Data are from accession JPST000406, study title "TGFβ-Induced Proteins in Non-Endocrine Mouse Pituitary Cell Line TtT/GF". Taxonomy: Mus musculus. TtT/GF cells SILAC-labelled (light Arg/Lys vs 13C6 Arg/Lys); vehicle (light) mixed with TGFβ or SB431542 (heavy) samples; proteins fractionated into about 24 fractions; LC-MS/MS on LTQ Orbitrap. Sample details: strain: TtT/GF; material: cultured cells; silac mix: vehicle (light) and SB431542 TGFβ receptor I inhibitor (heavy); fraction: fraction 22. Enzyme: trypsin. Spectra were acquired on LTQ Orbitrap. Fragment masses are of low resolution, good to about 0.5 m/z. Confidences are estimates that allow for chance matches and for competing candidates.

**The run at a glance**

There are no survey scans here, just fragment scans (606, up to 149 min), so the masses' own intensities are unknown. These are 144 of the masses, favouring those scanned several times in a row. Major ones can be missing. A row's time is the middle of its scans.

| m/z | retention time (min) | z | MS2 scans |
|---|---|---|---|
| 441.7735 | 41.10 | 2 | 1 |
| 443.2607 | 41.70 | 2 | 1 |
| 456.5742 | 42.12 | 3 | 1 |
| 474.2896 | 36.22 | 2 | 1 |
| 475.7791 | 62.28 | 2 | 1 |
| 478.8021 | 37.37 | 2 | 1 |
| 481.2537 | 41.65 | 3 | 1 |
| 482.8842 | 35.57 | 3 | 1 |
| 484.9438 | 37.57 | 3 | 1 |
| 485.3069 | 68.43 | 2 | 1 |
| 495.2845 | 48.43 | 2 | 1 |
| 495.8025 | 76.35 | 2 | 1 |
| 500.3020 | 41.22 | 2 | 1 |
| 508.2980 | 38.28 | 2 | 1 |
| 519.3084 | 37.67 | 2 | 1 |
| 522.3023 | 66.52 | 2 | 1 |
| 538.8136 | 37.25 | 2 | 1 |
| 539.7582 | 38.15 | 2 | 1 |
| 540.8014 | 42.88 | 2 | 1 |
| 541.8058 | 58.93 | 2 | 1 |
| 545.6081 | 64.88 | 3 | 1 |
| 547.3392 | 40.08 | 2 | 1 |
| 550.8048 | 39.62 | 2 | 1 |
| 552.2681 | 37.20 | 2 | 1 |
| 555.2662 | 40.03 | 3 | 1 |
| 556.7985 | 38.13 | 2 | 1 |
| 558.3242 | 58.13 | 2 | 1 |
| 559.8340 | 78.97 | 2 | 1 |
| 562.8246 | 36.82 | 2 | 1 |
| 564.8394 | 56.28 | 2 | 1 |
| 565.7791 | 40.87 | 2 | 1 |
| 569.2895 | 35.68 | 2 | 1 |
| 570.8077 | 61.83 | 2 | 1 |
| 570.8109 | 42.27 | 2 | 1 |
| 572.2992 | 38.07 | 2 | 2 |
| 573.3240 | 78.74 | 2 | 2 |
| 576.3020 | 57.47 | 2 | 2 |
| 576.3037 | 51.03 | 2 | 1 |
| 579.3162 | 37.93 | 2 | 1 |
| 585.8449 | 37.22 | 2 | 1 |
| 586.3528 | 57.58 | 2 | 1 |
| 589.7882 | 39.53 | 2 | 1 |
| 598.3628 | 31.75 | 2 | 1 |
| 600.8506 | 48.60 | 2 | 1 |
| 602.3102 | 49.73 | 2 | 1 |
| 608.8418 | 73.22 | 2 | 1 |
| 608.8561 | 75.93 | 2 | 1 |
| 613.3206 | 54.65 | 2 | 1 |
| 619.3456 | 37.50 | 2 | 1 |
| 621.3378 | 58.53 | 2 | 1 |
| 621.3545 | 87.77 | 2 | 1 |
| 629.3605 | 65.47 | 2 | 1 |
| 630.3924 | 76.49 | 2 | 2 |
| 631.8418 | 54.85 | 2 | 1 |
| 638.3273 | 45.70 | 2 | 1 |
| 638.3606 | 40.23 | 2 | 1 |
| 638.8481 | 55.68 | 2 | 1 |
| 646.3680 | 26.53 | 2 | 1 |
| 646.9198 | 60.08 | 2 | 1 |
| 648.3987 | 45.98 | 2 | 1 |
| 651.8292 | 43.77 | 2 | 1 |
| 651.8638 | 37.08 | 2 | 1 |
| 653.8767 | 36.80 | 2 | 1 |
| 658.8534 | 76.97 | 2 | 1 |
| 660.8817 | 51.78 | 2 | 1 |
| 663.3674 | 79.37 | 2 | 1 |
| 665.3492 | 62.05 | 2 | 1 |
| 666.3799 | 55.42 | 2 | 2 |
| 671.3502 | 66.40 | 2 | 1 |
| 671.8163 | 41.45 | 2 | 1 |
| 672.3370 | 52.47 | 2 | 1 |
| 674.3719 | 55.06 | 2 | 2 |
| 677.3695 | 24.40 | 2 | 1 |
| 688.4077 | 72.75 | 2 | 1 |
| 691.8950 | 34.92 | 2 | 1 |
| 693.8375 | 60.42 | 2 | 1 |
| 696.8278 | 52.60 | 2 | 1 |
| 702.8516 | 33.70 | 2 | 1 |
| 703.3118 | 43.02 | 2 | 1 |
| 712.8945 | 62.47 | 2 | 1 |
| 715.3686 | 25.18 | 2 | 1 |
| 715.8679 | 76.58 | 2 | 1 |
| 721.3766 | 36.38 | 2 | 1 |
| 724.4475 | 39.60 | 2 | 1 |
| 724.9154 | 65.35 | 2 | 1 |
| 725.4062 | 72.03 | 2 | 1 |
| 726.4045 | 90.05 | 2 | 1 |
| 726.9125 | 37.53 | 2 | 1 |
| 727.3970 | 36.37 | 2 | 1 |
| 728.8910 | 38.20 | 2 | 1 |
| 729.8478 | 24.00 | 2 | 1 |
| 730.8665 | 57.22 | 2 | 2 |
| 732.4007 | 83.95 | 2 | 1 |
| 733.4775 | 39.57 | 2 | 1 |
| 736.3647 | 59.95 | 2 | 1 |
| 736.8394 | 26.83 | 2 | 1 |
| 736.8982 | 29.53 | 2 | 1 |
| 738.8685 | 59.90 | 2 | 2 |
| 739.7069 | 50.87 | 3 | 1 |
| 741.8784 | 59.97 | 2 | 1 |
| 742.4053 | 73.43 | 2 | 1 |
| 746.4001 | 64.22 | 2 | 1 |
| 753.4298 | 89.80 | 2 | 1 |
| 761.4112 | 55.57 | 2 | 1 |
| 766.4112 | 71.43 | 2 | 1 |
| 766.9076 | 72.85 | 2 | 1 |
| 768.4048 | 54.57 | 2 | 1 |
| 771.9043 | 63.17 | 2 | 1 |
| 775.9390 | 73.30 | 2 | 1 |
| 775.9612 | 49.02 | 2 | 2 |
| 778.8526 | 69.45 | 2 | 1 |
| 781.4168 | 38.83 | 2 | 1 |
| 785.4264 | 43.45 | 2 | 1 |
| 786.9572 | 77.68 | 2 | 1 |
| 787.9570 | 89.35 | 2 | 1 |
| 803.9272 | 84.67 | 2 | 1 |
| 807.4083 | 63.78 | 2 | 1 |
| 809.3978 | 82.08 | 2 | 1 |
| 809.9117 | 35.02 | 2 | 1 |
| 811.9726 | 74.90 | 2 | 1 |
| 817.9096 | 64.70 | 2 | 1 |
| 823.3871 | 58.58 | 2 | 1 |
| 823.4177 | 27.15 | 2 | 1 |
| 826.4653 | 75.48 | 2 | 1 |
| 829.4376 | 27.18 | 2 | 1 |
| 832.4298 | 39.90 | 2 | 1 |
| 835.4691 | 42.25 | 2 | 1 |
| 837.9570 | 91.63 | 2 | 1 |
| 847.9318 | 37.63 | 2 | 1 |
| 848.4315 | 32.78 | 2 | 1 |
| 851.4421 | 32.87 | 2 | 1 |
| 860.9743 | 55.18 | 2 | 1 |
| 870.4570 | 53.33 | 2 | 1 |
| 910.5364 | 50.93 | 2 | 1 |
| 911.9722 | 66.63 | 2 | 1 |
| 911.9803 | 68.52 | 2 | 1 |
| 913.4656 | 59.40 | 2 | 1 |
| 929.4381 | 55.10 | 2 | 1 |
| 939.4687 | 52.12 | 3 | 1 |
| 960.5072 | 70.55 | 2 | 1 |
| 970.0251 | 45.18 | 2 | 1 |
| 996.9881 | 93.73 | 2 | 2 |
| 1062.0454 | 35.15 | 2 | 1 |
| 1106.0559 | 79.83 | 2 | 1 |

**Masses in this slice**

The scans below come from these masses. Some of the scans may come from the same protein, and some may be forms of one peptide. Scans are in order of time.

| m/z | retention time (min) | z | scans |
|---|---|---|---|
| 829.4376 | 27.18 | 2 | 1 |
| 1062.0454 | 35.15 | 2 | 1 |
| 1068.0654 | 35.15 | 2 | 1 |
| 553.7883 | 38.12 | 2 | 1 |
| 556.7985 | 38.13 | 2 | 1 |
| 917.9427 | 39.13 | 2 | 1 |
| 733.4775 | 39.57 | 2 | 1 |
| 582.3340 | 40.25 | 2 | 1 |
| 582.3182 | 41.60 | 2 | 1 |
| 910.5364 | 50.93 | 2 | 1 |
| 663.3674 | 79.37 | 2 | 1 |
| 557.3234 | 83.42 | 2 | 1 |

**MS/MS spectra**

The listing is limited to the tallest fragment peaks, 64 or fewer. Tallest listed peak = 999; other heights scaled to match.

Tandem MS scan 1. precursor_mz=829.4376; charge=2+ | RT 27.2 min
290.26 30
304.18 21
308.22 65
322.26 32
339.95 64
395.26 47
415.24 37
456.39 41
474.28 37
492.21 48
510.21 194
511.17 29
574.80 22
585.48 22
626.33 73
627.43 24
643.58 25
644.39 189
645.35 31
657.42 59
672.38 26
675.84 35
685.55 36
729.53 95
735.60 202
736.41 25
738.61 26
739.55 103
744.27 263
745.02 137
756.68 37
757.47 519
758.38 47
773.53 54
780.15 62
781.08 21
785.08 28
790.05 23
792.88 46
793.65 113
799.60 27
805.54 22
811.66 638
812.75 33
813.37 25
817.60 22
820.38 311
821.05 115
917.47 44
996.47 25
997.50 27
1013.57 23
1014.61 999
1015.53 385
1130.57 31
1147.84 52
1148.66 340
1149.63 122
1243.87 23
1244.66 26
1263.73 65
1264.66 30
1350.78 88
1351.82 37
Best hit: VAHSDK(+6)PGSTSAVSFR(+6)
Posterior probability: 99%
From: Vesicle-associated membrane protein-associated protein A (Vapa, Q9WV55)
Peak annotations:
* 415.24 = y3
* 585.48 = y5
* 672.38 = y6
* 773.53 = y7
* 917.47 = y9
* 1014.61 = y10
* 1148.66 = y11
* 1263.73 = y12
* 1350.78 = y13
* 744.27 = y14²⁺
* 780.15 = y15²⁺
* 308.22 = b3
* 395.26 = b4
* 510.21 = b5
* 644.39 = b6
* 739.55 = b15²⁺
* 996.47 = y10-H2O
* 997.50 = y10-NH3
* 735.60 = y14-H2O²⁺
* 290.26 = b3-H2O
* 492.21 = b5-H2O
* 626.33 = b6-H2O
* 820.38 = precursor-H2O²⁺
* 511.17 = b5+i
* 645.35 = b6+i
* 1015.53 = y10+i
* 1149.63 = y11+i
* 1264.66 = y12+i
* 1351.82 = y13+i

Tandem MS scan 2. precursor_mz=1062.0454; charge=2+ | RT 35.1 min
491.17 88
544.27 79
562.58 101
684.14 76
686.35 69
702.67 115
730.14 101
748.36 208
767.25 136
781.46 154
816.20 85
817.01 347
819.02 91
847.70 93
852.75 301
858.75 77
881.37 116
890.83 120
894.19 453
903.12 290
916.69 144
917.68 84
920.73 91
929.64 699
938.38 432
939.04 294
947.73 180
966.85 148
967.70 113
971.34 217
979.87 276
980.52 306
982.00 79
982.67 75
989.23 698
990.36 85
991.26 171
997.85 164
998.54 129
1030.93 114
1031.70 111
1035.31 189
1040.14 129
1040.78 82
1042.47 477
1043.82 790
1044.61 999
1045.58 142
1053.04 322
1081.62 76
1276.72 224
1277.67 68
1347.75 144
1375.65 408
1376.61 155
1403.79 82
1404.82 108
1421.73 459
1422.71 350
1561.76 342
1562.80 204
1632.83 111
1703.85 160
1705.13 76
Best hit: AASLGSSQPSRPHVGEAATATK
Posterior probability: 99%
From: Calpastatin (Cast, P51125)
Peak annotations:
* 491.17 = y5
* 748.36 = y8
* 1081.62 = y11
* 1421.73 = y14
* 819.02 = y16²⁺
* 947.73 = y19²⁺
* 991.26 = y20²⁺
* 1042.47 = b11
* 1276.72 = b13
* 1375.65 = b14
* 1561.76 = b16
* 1632.83 = b17
* 817.01 = b17²⁺
* 1703.85 = b18
* 903.12 = b19²⁺
* 989.23 = b21²⁺
* 544.27 = y6-H2O
* 1403.79 = y14-H2O
* 982.00 = y20-H2O²⁺
* 684.14 = b8-H2O
* 781.46 = b9-H2O or b16²⁺
* 938.38 = b20²⁺ or y19-H2O²⁺
* 1053.04 = precursor-H2O²⁺
* 1277.67 = b13+i
* 1376.61 = b14+i
* 1422.71 = y14+i
* 1562.80 = b16+i

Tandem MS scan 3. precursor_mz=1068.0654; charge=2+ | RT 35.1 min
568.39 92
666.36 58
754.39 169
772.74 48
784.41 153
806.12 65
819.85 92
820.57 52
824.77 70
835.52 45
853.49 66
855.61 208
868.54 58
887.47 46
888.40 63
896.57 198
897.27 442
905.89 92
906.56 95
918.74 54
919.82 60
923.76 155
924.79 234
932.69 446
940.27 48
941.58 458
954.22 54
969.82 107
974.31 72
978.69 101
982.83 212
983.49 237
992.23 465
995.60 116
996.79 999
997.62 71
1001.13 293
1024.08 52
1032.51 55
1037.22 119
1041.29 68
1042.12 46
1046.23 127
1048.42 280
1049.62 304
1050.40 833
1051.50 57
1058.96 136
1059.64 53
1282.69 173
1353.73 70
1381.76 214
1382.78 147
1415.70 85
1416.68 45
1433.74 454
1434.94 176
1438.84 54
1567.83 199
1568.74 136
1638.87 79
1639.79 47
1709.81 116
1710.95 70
Best hit: AASLGSSQPSR(+6)PHVGEAATATK(+6)
Posterior probability: 99%
From: Calpastatin (Cast, P51125)
Peak annotations:
* 568.39 = y6
* 754.39 = y8
* 853.49 = y9
* 1433.74 = y14
* 897.27 = y18²⁺
* 996.79 = y20²⁺
* 1032.51 = y21²⁺
* 1048.42 = b11
* 1282.69 = b13
* 1381.76 = b14
* 1438.84 = b15
* 1567.83 = b16
* 784.41 = b16²⁺
* 1638.87 = b17
* 1709.81 = b18
* 855.61 = b18²⁺
* 941.58 = b20²⁺
* 992.23 = b21²⁺
* 835.52 = y9-H2O
* 1415.70 = y14-H2O
* 1353.73 = a14
* 1058.96 = precursor-H2O²⁺
* 1382.78 = b14+i
* 1434.94 = y14+i
* 1568.74 = b16+i
* 1639.79 = b17+i
* 1710.95 = b18+i

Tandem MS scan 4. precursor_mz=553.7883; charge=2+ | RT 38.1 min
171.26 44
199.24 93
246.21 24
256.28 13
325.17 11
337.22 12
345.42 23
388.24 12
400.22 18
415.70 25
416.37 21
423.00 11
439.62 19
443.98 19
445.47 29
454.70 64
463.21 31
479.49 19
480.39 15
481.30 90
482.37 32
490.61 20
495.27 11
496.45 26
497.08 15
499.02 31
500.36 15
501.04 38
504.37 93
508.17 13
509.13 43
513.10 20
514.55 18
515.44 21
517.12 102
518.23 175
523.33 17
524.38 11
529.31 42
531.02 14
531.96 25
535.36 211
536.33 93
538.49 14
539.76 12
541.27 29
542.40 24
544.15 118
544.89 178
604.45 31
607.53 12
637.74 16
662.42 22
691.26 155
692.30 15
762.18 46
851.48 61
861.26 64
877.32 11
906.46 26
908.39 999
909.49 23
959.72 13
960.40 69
Best hit: VVGC(cam)SC(cam)VVVK
Posterior probability: 99%
From: Small ribosomal subunit protein eS12 (Rps12, P63323)
Peak annotations:
* 246.21 = y2
* 604.45 = y5
* 691.26 = y6
* 851.48 = y7
* 908.39 = y8
* 454.70 = y8²⁺
* 504.37 = y9²⁺
* 199.24 = b2
* 762.18 = b7
* 861.26 = b8
* 960.40 = b9
* 171.26 = a2
* 544.89 = precursor-H2O²⁺
* 692.30 = y6+i
* 909.49 = y8+i

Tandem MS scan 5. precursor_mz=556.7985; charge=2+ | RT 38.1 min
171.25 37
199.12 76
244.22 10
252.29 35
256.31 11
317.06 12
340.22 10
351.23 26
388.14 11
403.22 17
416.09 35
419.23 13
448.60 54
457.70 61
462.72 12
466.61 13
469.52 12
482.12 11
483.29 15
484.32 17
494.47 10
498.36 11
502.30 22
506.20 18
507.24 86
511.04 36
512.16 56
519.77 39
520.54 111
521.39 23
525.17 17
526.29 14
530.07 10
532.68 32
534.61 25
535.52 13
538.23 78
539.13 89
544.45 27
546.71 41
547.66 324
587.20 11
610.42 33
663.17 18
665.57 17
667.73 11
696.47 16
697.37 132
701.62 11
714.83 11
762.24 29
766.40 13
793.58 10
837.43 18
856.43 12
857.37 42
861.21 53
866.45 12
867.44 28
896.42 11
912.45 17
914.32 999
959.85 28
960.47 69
Against scan 4, this peptide measures about 6.02 Da heavier. The peaks in common include that scan's b2, b7, b8 and b9. Moved by the same mass: that scan's y2 to 252.29, y5 to 610.42, y6 to 697.37, y7 to 857.37, y8 to 914.32.
Best hit: VVGC(cam)SC(cam)VVVK(+6)
Posterior probability: 99%
From: Small ribosomal subunit protein eS12 (Rps12, P63323)
Peak annotations:
* 252.29 = y2
* 351.23 = y3
* 610.42 = y5
* 697.37 = y6
* 857.37 = y7
* 914.32 = y8
* 457.70 = y8²⁺
* 507.24 = y9²⁺
* 199.12 = b2
* 416.09 = b4
* 762.24 = b7
* 861.21 = b8
* 960.47 = b9
* 171.25 = a2
* 547.66 = precursor-H2O²⁺

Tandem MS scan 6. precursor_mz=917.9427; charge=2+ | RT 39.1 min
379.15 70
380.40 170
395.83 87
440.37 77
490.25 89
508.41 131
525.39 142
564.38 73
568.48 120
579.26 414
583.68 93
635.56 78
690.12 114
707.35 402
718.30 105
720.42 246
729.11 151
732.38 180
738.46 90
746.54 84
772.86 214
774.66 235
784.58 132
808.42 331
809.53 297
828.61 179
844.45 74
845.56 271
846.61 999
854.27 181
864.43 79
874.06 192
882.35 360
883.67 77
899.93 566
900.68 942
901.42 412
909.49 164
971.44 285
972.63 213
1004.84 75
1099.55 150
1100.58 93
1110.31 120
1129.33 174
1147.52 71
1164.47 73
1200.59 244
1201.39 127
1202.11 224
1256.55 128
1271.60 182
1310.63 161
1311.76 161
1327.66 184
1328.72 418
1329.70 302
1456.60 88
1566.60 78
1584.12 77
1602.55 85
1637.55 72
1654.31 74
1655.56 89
Best hit: AGYSQGATQYTQAQQAR(+6)
Posterior probability: 99%
From: Zinc finger RNA-binding protein (Zfr, O88532)
Peak annotations:
* 380.40 = y3
* 508.41 = y4
* 579.26 = y5
* 707.35 = y6
* 808.42 = y7
* 971.44 = y8
* 1099.55 = y9
* 1200.59 = y10
* 1271.60 = y11
* 1328.72 = y12
* 1456.60 = y13
* 729.11 = y13²⁺
* 772.86 = y14²⁺
* 882.35 = y16²⁺
* 379.15 = b4
* 564.38 = b6
* 864.43 = b9
* 1256.55 = b12
* 1327.66 = b13
* 718.30 = b8-H2O
* 1566.60 = b15-NH3
* 1637.55 = b16-NH3
* 490.25 = y4-H2O or b5-NH3
* 1310.63 = y12-H2O or b13-NH3
* 972.63 = y8+i
* 1100.58 = y9+i
* 1329.70 = y12+i

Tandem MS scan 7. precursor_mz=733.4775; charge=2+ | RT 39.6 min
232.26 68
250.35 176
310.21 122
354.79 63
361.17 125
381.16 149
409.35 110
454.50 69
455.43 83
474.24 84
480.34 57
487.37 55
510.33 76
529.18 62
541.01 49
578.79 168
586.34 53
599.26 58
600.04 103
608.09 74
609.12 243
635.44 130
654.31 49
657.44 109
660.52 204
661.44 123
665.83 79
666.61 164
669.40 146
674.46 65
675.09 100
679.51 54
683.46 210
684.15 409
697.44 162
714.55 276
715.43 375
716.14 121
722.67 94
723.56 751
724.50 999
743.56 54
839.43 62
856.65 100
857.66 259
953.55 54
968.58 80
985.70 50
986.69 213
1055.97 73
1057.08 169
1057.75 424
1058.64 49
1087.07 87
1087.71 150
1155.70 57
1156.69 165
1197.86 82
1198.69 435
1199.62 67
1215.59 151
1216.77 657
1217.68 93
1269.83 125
Best hit: VPLVAEK(+6)PLK(+6)EPK(+6)
Posterior probability: 99%
From: Glycine--tRNA ligase (Gars1, Q9CZD3)
Peak annotations:
* 250.35 = y2
* 723.56 = y6
* 857.66 = y7
* 986.69 = y8
* 1057.75 = y9
* 1156.69 = y10
* 1269.83 = y11
* 635.44 = y11²⁺
* 684.15 = y12²⁺
* 310.21 = b3
* 409.35 = b4
* 480.34 = b5
* 743.56 = b7
* 953.55 = b9
* 1087.71 = b10
* 1216.77 = b11
* 657.44 = b12²⁺
* 232.26 = y2-H2O
* 968.58 = y8-H2O
* 1198.69 = b11-H2O
* 609.12 = b11²⁺ or b6
* 724.50 = precursor-H2O²⁺
* 1058.64 = y9+i
* 1199.62 = b11-H2O+i
* 1217.68 = b11+i

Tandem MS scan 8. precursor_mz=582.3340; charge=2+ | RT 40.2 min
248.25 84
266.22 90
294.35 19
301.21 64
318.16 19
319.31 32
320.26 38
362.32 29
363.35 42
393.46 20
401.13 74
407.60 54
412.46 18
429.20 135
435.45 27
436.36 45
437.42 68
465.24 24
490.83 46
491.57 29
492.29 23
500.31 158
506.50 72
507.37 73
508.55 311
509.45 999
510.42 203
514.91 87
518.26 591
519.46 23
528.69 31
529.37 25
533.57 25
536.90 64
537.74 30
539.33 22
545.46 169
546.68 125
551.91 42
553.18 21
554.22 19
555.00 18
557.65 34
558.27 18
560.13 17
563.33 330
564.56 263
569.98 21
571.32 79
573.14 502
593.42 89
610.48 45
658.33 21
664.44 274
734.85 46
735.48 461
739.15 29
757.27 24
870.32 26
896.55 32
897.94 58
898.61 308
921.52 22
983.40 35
Best hit: AGHYAASVIIR(+6)
Posterior probability: 99%
From: Adenosine kinase (Adk, P55264)
Peak annotations:
* 294.35 = y2
* 506.50 = y4
* 593.42 = y5
* 664.44 = y6
* 735.48 = y7
* 898.61 = y8
* 518.26 = y9²⁺
* 266.22 = b3
* 429.20 = b4
* 500.31 = b5
* 571.32 = b6
* 658.33 = b7
* 509.45 = y9-H2O²⁺
* 248.25 = b3-H2O
* 573.14 = precursor-H2O²⁺

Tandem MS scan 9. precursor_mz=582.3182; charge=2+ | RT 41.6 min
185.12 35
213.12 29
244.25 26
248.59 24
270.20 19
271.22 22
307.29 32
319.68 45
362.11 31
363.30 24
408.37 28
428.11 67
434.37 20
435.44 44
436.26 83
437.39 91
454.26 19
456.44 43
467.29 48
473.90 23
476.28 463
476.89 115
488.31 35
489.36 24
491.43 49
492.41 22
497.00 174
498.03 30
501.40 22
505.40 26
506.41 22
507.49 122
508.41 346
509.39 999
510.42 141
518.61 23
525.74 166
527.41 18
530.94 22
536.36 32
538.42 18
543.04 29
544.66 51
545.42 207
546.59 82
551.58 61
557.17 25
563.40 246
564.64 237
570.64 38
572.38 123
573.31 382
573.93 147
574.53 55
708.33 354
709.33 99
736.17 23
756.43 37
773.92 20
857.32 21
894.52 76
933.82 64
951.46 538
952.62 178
Best hit: IVGWYHTGPK(+6)
Posterior probability: 99%
From: 26S proteasome non-ATPase regulatory subunit 7 (Psmd7, P26516)
Peak annotations:
* 307.29 = y3
* 408.37 = y4
* 545.42 = y5
* 708.33 = y6
* 894.52 = y7
* 951.46 = y8
* 476.28 = y8²⁺
* 525.74 = y9²⁺
* 213.12 = b2
* 270.20 = b3
* 456.44 = b4
* 756.43 = b6
* 857.32 = b7
* 527.41 = y5-H2O
* 185.12 = a2
* 573.31 = precursor-H2O²⁺
* 546.59 = y5+i
* 709.33 = y6+i
* 952.62 = y8+i

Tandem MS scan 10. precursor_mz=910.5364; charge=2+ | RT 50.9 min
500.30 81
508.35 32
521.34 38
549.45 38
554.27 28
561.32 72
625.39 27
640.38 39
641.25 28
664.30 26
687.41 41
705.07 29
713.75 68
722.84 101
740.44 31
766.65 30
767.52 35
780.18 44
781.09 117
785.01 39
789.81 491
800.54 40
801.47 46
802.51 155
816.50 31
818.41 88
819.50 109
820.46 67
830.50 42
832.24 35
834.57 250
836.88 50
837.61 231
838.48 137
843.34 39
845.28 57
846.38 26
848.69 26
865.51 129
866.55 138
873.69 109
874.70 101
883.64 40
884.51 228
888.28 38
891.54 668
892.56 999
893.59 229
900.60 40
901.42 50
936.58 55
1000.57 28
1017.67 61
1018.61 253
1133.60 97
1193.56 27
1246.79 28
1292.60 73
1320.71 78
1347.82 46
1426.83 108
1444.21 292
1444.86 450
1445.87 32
Best hit: IQK(+6)PTLDK(+6)PSAETFVK(+6)
Posterior probability: 99%
From: Very-long-chain 3-oxoacyl-CoA reductase (Hsd17b12, O70503)
Peak annotations:
* 500.30 = y4
* 884.51 = y8
* 1018.61 = y9
* 1133.60 = y10
* 1246.79 = y11
* 1347.82 = y12
* 1444.86 = y13
* 722.84 = y13²⁺
* 789.81 = y14²⁺
* 687.41 = b6
* 802.51 = b7
* 936.58 = b8
* 1320.71 = b12
* 834.57 = b15²⁺
* 866.55 = y8-H2O
* 1000.57 = y9-H2O
* 1426.83 = y13-H2O
* 781.09 = y14-H2O²⁺
* 1445.87 = y13+i

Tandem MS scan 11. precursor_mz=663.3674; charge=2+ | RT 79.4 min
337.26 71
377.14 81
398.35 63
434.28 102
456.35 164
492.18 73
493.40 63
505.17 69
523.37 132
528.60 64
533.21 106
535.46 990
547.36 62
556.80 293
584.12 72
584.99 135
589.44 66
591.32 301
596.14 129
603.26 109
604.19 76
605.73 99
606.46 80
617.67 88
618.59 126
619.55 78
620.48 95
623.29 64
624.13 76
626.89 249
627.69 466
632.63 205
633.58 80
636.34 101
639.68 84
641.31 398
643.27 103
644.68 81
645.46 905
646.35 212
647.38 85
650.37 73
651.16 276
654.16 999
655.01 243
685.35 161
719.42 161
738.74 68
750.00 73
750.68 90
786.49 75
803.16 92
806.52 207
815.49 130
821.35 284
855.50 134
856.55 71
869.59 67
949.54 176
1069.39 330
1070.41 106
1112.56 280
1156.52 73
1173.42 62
Best hit: VNYQANIWALK(+6)
Posterior probability: 99%
From: S-methyl-5'-thioadenosine phosphorylase (Mtap, Q9CQ65)
Peak annotations:
* 337.26 = y3
* 523.37 = y4
* 636.34 = y5
* 750.68 = y6
* 821.35 = y7
* 949.54 = y8
* 1112.56 = y9
* 556.80 = y9²⁺
* 377.14 = b3
* 505.17 = b4
* 1173.42 = b10
* 786.49 = b7-NH3
* 1156.52 = b10-NH3
* 654.16 = precursor-H2O²⁺

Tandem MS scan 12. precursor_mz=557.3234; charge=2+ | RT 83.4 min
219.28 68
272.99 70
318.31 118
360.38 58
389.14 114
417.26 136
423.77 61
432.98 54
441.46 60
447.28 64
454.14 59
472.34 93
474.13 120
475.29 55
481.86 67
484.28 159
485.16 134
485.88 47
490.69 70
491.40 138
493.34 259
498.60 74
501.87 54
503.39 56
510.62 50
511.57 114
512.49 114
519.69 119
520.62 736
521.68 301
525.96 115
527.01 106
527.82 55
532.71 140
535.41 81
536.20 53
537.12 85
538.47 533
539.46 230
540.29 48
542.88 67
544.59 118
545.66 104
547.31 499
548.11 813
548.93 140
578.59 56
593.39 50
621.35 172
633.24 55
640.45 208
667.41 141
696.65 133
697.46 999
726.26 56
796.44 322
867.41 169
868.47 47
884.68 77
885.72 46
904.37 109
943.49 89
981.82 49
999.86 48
Best hit: IGFVGFPSVGK(+6)
Posterior probability: 99%
From: Developmentally-regulated GTP-binding protein 1 (Drg1, P32233)
Peak annotations:
* 493.34 = y5
* 640.45 = y6
* 697.46 = y7
* 796.44 = y8
* 472.34 = y9²⁺
* 318.31 = b3
* 417.26 = b4
* 621.35 = b6
* 904.37 = b9
* 593.39 = a6
* 943.49 = y9 or b10-H2O
* 548.11 = precursor-H2O²⁺

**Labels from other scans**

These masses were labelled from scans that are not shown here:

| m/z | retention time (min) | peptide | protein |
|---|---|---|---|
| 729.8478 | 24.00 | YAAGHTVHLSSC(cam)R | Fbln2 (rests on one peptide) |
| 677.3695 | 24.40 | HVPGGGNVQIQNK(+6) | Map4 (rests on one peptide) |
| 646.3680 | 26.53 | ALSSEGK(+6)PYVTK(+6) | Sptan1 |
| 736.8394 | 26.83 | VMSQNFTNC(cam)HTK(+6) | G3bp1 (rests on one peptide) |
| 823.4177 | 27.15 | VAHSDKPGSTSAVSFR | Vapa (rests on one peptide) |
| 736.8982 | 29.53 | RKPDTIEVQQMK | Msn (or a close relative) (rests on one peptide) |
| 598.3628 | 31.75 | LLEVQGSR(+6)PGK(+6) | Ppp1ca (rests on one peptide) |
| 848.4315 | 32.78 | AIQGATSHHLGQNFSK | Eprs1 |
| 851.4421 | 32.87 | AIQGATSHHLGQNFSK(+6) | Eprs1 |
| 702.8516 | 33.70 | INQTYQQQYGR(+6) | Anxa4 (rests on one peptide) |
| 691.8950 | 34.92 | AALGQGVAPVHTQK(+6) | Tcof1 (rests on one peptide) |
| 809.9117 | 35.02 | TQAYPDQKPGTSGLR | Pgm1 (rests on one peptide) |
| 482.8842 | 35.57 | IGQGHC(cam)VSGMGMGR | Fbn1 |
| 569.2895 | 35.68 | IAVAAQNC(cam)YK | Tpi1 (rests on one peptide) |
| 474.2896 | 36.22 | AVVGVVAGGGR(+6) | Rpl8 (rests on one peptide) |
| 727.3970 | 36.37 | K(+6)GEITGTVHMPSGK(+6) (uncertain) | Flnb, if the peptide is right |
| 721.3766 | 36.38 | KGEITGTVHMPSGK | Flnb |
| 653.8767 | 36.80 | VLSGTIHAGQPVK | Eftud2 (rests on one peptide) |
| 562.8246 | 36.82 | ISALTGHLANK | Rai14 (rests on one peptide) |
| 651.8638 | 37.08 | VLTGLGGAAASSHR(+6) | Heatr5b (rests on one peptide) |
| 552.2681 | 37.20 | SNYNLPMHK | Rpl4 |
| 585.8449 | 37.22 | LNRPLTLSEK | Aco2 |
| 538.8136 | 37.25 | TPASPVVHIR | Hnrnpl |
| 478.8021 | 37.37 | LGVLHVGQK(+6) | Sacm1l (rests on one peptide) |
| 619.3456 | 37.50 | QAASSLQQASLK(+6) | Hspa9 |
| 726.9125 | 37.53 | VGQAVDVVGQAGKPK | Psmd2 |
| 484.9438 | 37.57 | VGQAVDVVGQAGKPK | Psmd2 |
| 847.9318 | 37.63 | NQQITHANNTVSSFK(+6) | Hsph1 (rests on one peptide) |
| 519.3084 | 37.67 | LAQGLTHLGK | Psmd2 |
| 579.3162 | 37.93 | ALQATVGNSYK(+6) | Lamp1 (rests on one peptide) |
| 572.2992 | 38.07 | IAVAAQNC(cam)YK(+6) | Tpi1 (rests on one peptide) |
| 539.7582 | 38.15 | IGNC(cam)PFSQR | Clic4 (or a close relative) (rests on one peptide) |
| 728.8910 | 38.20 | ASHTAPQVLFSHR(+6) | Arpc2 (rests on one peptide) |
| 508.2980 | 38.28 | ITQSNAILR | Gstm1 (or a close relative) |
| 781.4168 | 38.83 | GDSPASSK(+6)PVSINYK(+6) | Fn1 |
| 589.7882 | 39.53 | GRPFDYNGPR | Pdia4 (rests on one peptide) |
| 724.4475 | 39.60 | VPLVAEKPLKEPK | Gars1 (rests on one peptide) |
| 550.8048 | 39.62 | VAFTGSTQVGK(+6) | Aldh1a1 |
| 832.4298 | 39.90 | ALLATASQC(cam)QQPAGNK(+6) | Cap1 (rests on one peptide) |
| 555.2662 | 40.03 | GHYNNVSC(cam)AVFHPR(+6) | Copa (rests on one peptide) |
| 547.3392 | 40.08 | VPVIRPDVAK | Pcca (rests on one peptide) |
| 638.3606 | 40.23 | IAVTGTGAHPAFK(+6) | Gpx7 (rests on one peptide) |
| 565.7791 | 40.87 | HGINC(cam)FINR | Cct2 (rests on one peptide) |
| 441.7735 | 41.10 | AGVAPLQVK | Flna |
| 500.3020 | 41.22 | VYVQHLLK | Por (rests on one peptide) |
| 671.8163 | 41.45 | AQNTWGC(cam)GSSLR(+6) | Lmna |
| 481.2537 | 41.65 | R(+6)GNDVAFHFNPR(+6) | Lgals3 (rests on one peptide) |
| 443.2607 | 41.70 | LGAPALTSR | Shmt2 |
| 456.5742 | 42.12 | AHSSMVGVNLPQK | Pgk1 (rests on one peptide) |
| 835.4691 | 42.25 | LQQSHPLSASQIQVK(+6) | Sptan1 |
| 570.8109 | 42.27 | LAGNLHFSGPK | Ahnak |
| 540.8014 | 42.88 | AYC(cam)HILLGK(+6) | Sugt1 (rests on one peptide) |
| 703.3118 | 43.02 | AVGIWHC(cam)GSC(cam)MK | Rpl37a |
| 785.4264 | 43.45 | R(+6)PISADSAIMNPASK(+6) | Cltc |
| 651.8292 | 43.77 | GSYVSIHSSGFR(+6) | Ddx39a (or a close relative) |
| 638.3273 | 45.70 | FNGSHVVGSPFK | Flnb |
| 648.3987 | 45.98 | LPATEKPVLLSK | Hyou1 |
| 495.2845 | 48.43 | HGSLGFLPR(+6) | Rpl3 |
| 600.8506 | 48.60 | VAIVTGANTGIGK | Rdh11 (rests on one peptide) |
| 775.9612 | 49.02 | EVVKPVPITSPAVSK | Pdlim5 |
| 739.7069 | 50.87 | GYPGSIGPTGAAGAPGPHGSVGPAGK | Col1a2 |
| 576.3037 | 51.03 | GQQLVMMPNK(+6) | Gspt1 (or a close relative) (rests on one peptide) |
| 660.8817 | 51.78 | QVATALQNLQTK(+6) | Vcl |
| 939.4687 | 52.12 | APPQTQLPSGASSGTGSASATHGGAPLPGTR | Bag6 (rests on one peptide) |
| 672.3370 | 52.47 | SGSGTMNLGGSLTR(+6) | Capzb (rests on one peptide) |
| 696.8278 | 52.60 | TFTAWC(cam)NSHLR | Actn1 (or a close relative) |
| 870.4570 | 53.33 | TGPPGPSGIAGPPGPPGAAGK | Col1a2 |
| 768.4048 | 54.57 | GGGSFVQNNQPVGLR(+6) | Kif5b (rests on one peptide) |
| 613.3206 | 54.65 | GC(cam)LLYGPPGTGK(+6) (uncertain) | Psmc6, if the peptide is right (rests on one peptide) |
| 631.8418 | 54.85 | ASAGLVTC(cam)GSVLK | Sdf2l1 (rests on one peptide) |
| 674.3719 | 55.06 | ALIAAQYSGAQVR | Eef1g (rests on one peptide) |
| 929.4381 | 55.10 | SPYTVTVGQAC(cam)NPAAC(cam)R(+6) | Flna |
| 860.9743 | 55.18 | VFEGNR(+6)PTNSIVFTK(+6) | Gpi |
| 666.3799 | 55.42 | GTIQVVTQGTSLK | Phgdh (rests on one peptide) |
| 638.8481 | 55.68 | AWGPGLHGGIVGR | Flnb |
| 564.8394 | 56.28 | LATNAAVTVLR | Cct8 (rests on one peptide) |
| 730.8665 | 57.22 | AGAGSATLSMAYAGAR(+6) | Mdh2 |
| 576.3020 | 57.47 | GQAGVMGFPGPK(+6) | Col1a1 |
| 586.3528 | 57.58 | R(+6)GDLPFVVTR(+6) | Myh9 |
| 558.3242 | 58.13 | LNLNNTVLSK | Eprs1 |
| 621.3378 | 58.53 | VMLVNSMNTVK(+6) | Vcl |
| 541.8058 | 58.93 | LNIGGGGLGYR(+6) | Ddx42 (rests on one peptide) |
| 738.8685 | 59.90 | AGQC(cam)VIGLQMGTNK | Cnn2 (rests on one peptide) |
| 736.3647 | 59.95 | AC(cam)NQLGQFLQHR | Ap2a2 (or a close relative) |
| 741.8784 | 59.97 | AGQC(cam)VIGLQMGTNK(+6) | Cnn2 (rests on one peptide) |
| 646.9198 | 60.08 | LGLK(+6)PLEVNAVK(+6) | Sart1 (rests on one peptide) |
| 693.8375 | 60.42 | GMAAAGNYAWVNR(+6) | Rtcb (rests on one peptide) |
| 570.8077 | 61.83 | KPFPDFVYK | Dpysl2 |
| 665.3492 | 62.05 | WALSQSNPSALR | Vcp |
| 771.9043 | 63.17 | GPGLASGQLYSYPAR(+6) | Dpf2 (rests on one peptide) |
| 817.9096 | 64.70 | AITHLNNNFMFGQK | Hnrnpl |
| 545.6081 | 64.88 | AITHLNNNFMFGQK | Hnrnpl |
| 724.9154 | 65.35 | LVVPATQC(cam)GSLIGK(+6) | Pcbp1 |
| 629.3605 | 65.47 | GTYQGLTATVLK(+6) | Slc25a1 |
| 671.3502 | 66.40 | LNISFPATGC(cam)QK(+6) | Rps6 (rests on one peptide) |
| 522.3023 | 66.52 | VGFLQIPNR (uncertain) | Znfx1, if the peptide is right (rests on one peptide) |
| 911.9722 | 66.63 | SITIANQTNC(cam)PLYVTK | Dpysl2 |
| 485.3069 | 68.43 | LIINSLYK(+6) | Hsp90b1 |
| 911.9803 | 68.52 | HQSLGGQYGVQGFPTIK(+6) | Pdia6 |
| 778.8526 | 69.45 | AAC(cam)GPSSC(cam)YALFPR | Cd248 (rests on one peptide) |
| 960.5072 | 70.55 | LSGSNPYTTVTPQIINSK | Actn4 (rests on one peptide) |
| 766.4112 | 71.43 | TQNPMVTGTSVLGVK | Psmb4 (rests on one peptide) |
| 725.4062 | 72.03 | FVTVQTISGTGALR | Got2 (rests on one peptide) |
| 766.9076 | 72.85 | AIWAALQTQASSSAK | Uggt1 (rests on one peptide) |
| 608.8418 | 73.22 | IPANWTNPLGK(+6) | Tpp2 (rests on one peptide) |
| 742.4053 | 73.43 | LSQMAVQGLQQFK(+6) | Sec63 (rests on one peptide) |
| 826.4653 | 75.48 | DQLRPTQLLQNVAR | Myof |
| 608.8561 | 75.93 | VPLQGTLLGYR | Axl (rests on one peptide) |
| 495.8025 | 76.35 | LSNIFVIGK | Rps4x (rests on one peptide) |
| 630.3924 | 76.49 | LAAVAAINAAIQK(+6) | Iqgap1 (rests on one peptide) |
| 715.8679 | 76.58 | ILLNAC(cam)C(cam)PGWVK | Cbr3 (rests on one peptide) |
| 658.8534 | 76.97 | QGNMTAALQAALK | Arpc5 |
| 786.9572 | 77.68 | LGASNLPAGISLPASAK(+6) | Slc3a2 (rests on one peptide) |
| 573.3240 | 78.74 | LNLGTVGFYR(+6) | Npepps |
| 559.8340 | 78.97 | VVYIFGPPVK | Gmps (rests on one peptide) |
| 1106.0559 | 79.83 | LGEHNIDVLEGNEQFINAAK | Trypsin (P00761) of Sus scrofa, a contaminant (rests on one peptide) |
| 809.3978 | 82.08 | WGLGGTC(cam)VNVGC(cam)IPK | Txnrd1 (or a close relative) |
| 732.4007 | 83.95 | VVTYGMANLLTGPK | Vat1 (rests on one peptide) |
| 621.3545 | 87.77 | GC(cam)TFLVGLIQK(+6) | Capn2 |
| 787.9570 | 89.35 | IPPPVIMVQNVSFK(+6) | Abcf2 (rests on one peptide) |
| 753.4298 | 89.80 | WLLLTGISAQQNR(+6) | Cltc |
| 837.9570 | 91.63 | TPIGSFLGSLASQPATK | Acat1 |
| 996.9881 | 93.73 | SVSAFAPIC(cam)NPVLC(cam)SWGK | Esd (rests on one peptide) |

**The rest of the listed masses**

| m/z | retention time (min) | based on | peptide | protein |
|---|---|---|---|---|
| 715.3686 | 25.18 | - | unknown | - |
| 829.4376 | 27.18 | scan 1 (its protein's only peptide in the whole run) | VAHSDK(+6)PGSTSAVSFR(+6) | Vapa (rests on one peptide) |
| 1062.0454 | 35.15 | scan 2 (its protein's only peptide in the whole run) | AASLGSSQPSRPHVGEAATATK | Cast (rests on one peptide) |
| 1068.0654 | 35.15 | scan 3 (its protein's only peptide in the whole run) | AASLGSSQPSR(+6)PHVGEAATATK(+6) | Cast (rests on one peptide) |
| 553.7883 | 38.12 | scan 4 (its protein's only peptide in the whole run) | VVGC(cam)SC(cam)VVVK | Rps12 (rests on one peptide) |
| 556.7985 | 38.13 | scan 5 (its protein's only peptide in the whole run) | VVGC(cam)SC(cam)VVVK(+6) | Rps12 (rests on one peptide) |
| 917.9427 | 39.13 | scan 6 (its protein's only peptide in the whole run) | AGYSQGATQYTQAQQAR(+6) | Zfr (rests on one peptide) |
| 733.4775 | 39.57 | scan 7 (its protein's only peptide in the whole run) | VPLVAEK(+6)PLK(+6)EPK(+6) | Gars1 (rests on one peptide) |
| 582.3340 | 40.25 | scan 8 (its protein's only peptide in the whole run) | AGHYAASVIIR(+6) | Adk (rests on one peptide) |
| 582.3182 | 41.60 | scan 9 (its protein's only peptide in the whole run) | IVGWYHTGPK(+6) | Psmd7 (rests on one peptide) |
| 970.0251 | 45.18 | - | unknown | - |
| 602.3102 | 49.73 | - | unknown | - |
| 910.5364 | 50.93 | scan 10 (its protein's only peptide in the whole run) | IQK(+6)PTLDK(+6)PSAETFVK(+6) | Hsd17b12 (rests on one peptide) |
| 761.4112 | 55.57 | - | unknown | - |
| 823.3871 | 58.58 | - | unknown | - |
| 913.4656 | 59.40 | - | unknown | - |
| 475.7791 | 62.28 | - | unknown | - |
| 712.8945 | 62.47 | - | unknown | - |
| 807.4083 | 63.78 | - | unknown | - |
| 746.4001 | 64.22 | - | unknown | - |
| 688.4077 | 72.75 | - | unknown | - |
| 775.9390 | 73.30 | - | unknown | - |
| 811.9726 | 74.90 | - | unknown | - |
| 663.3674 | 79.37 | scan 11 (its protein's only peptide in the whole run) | VNYQANIWALK(+6) | Mtap (rests on one peptide) |
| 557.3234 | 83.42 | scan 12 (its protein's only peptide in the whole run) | IGFVGFPSVGK(+6) | Drg1 (rests on one peptide) |
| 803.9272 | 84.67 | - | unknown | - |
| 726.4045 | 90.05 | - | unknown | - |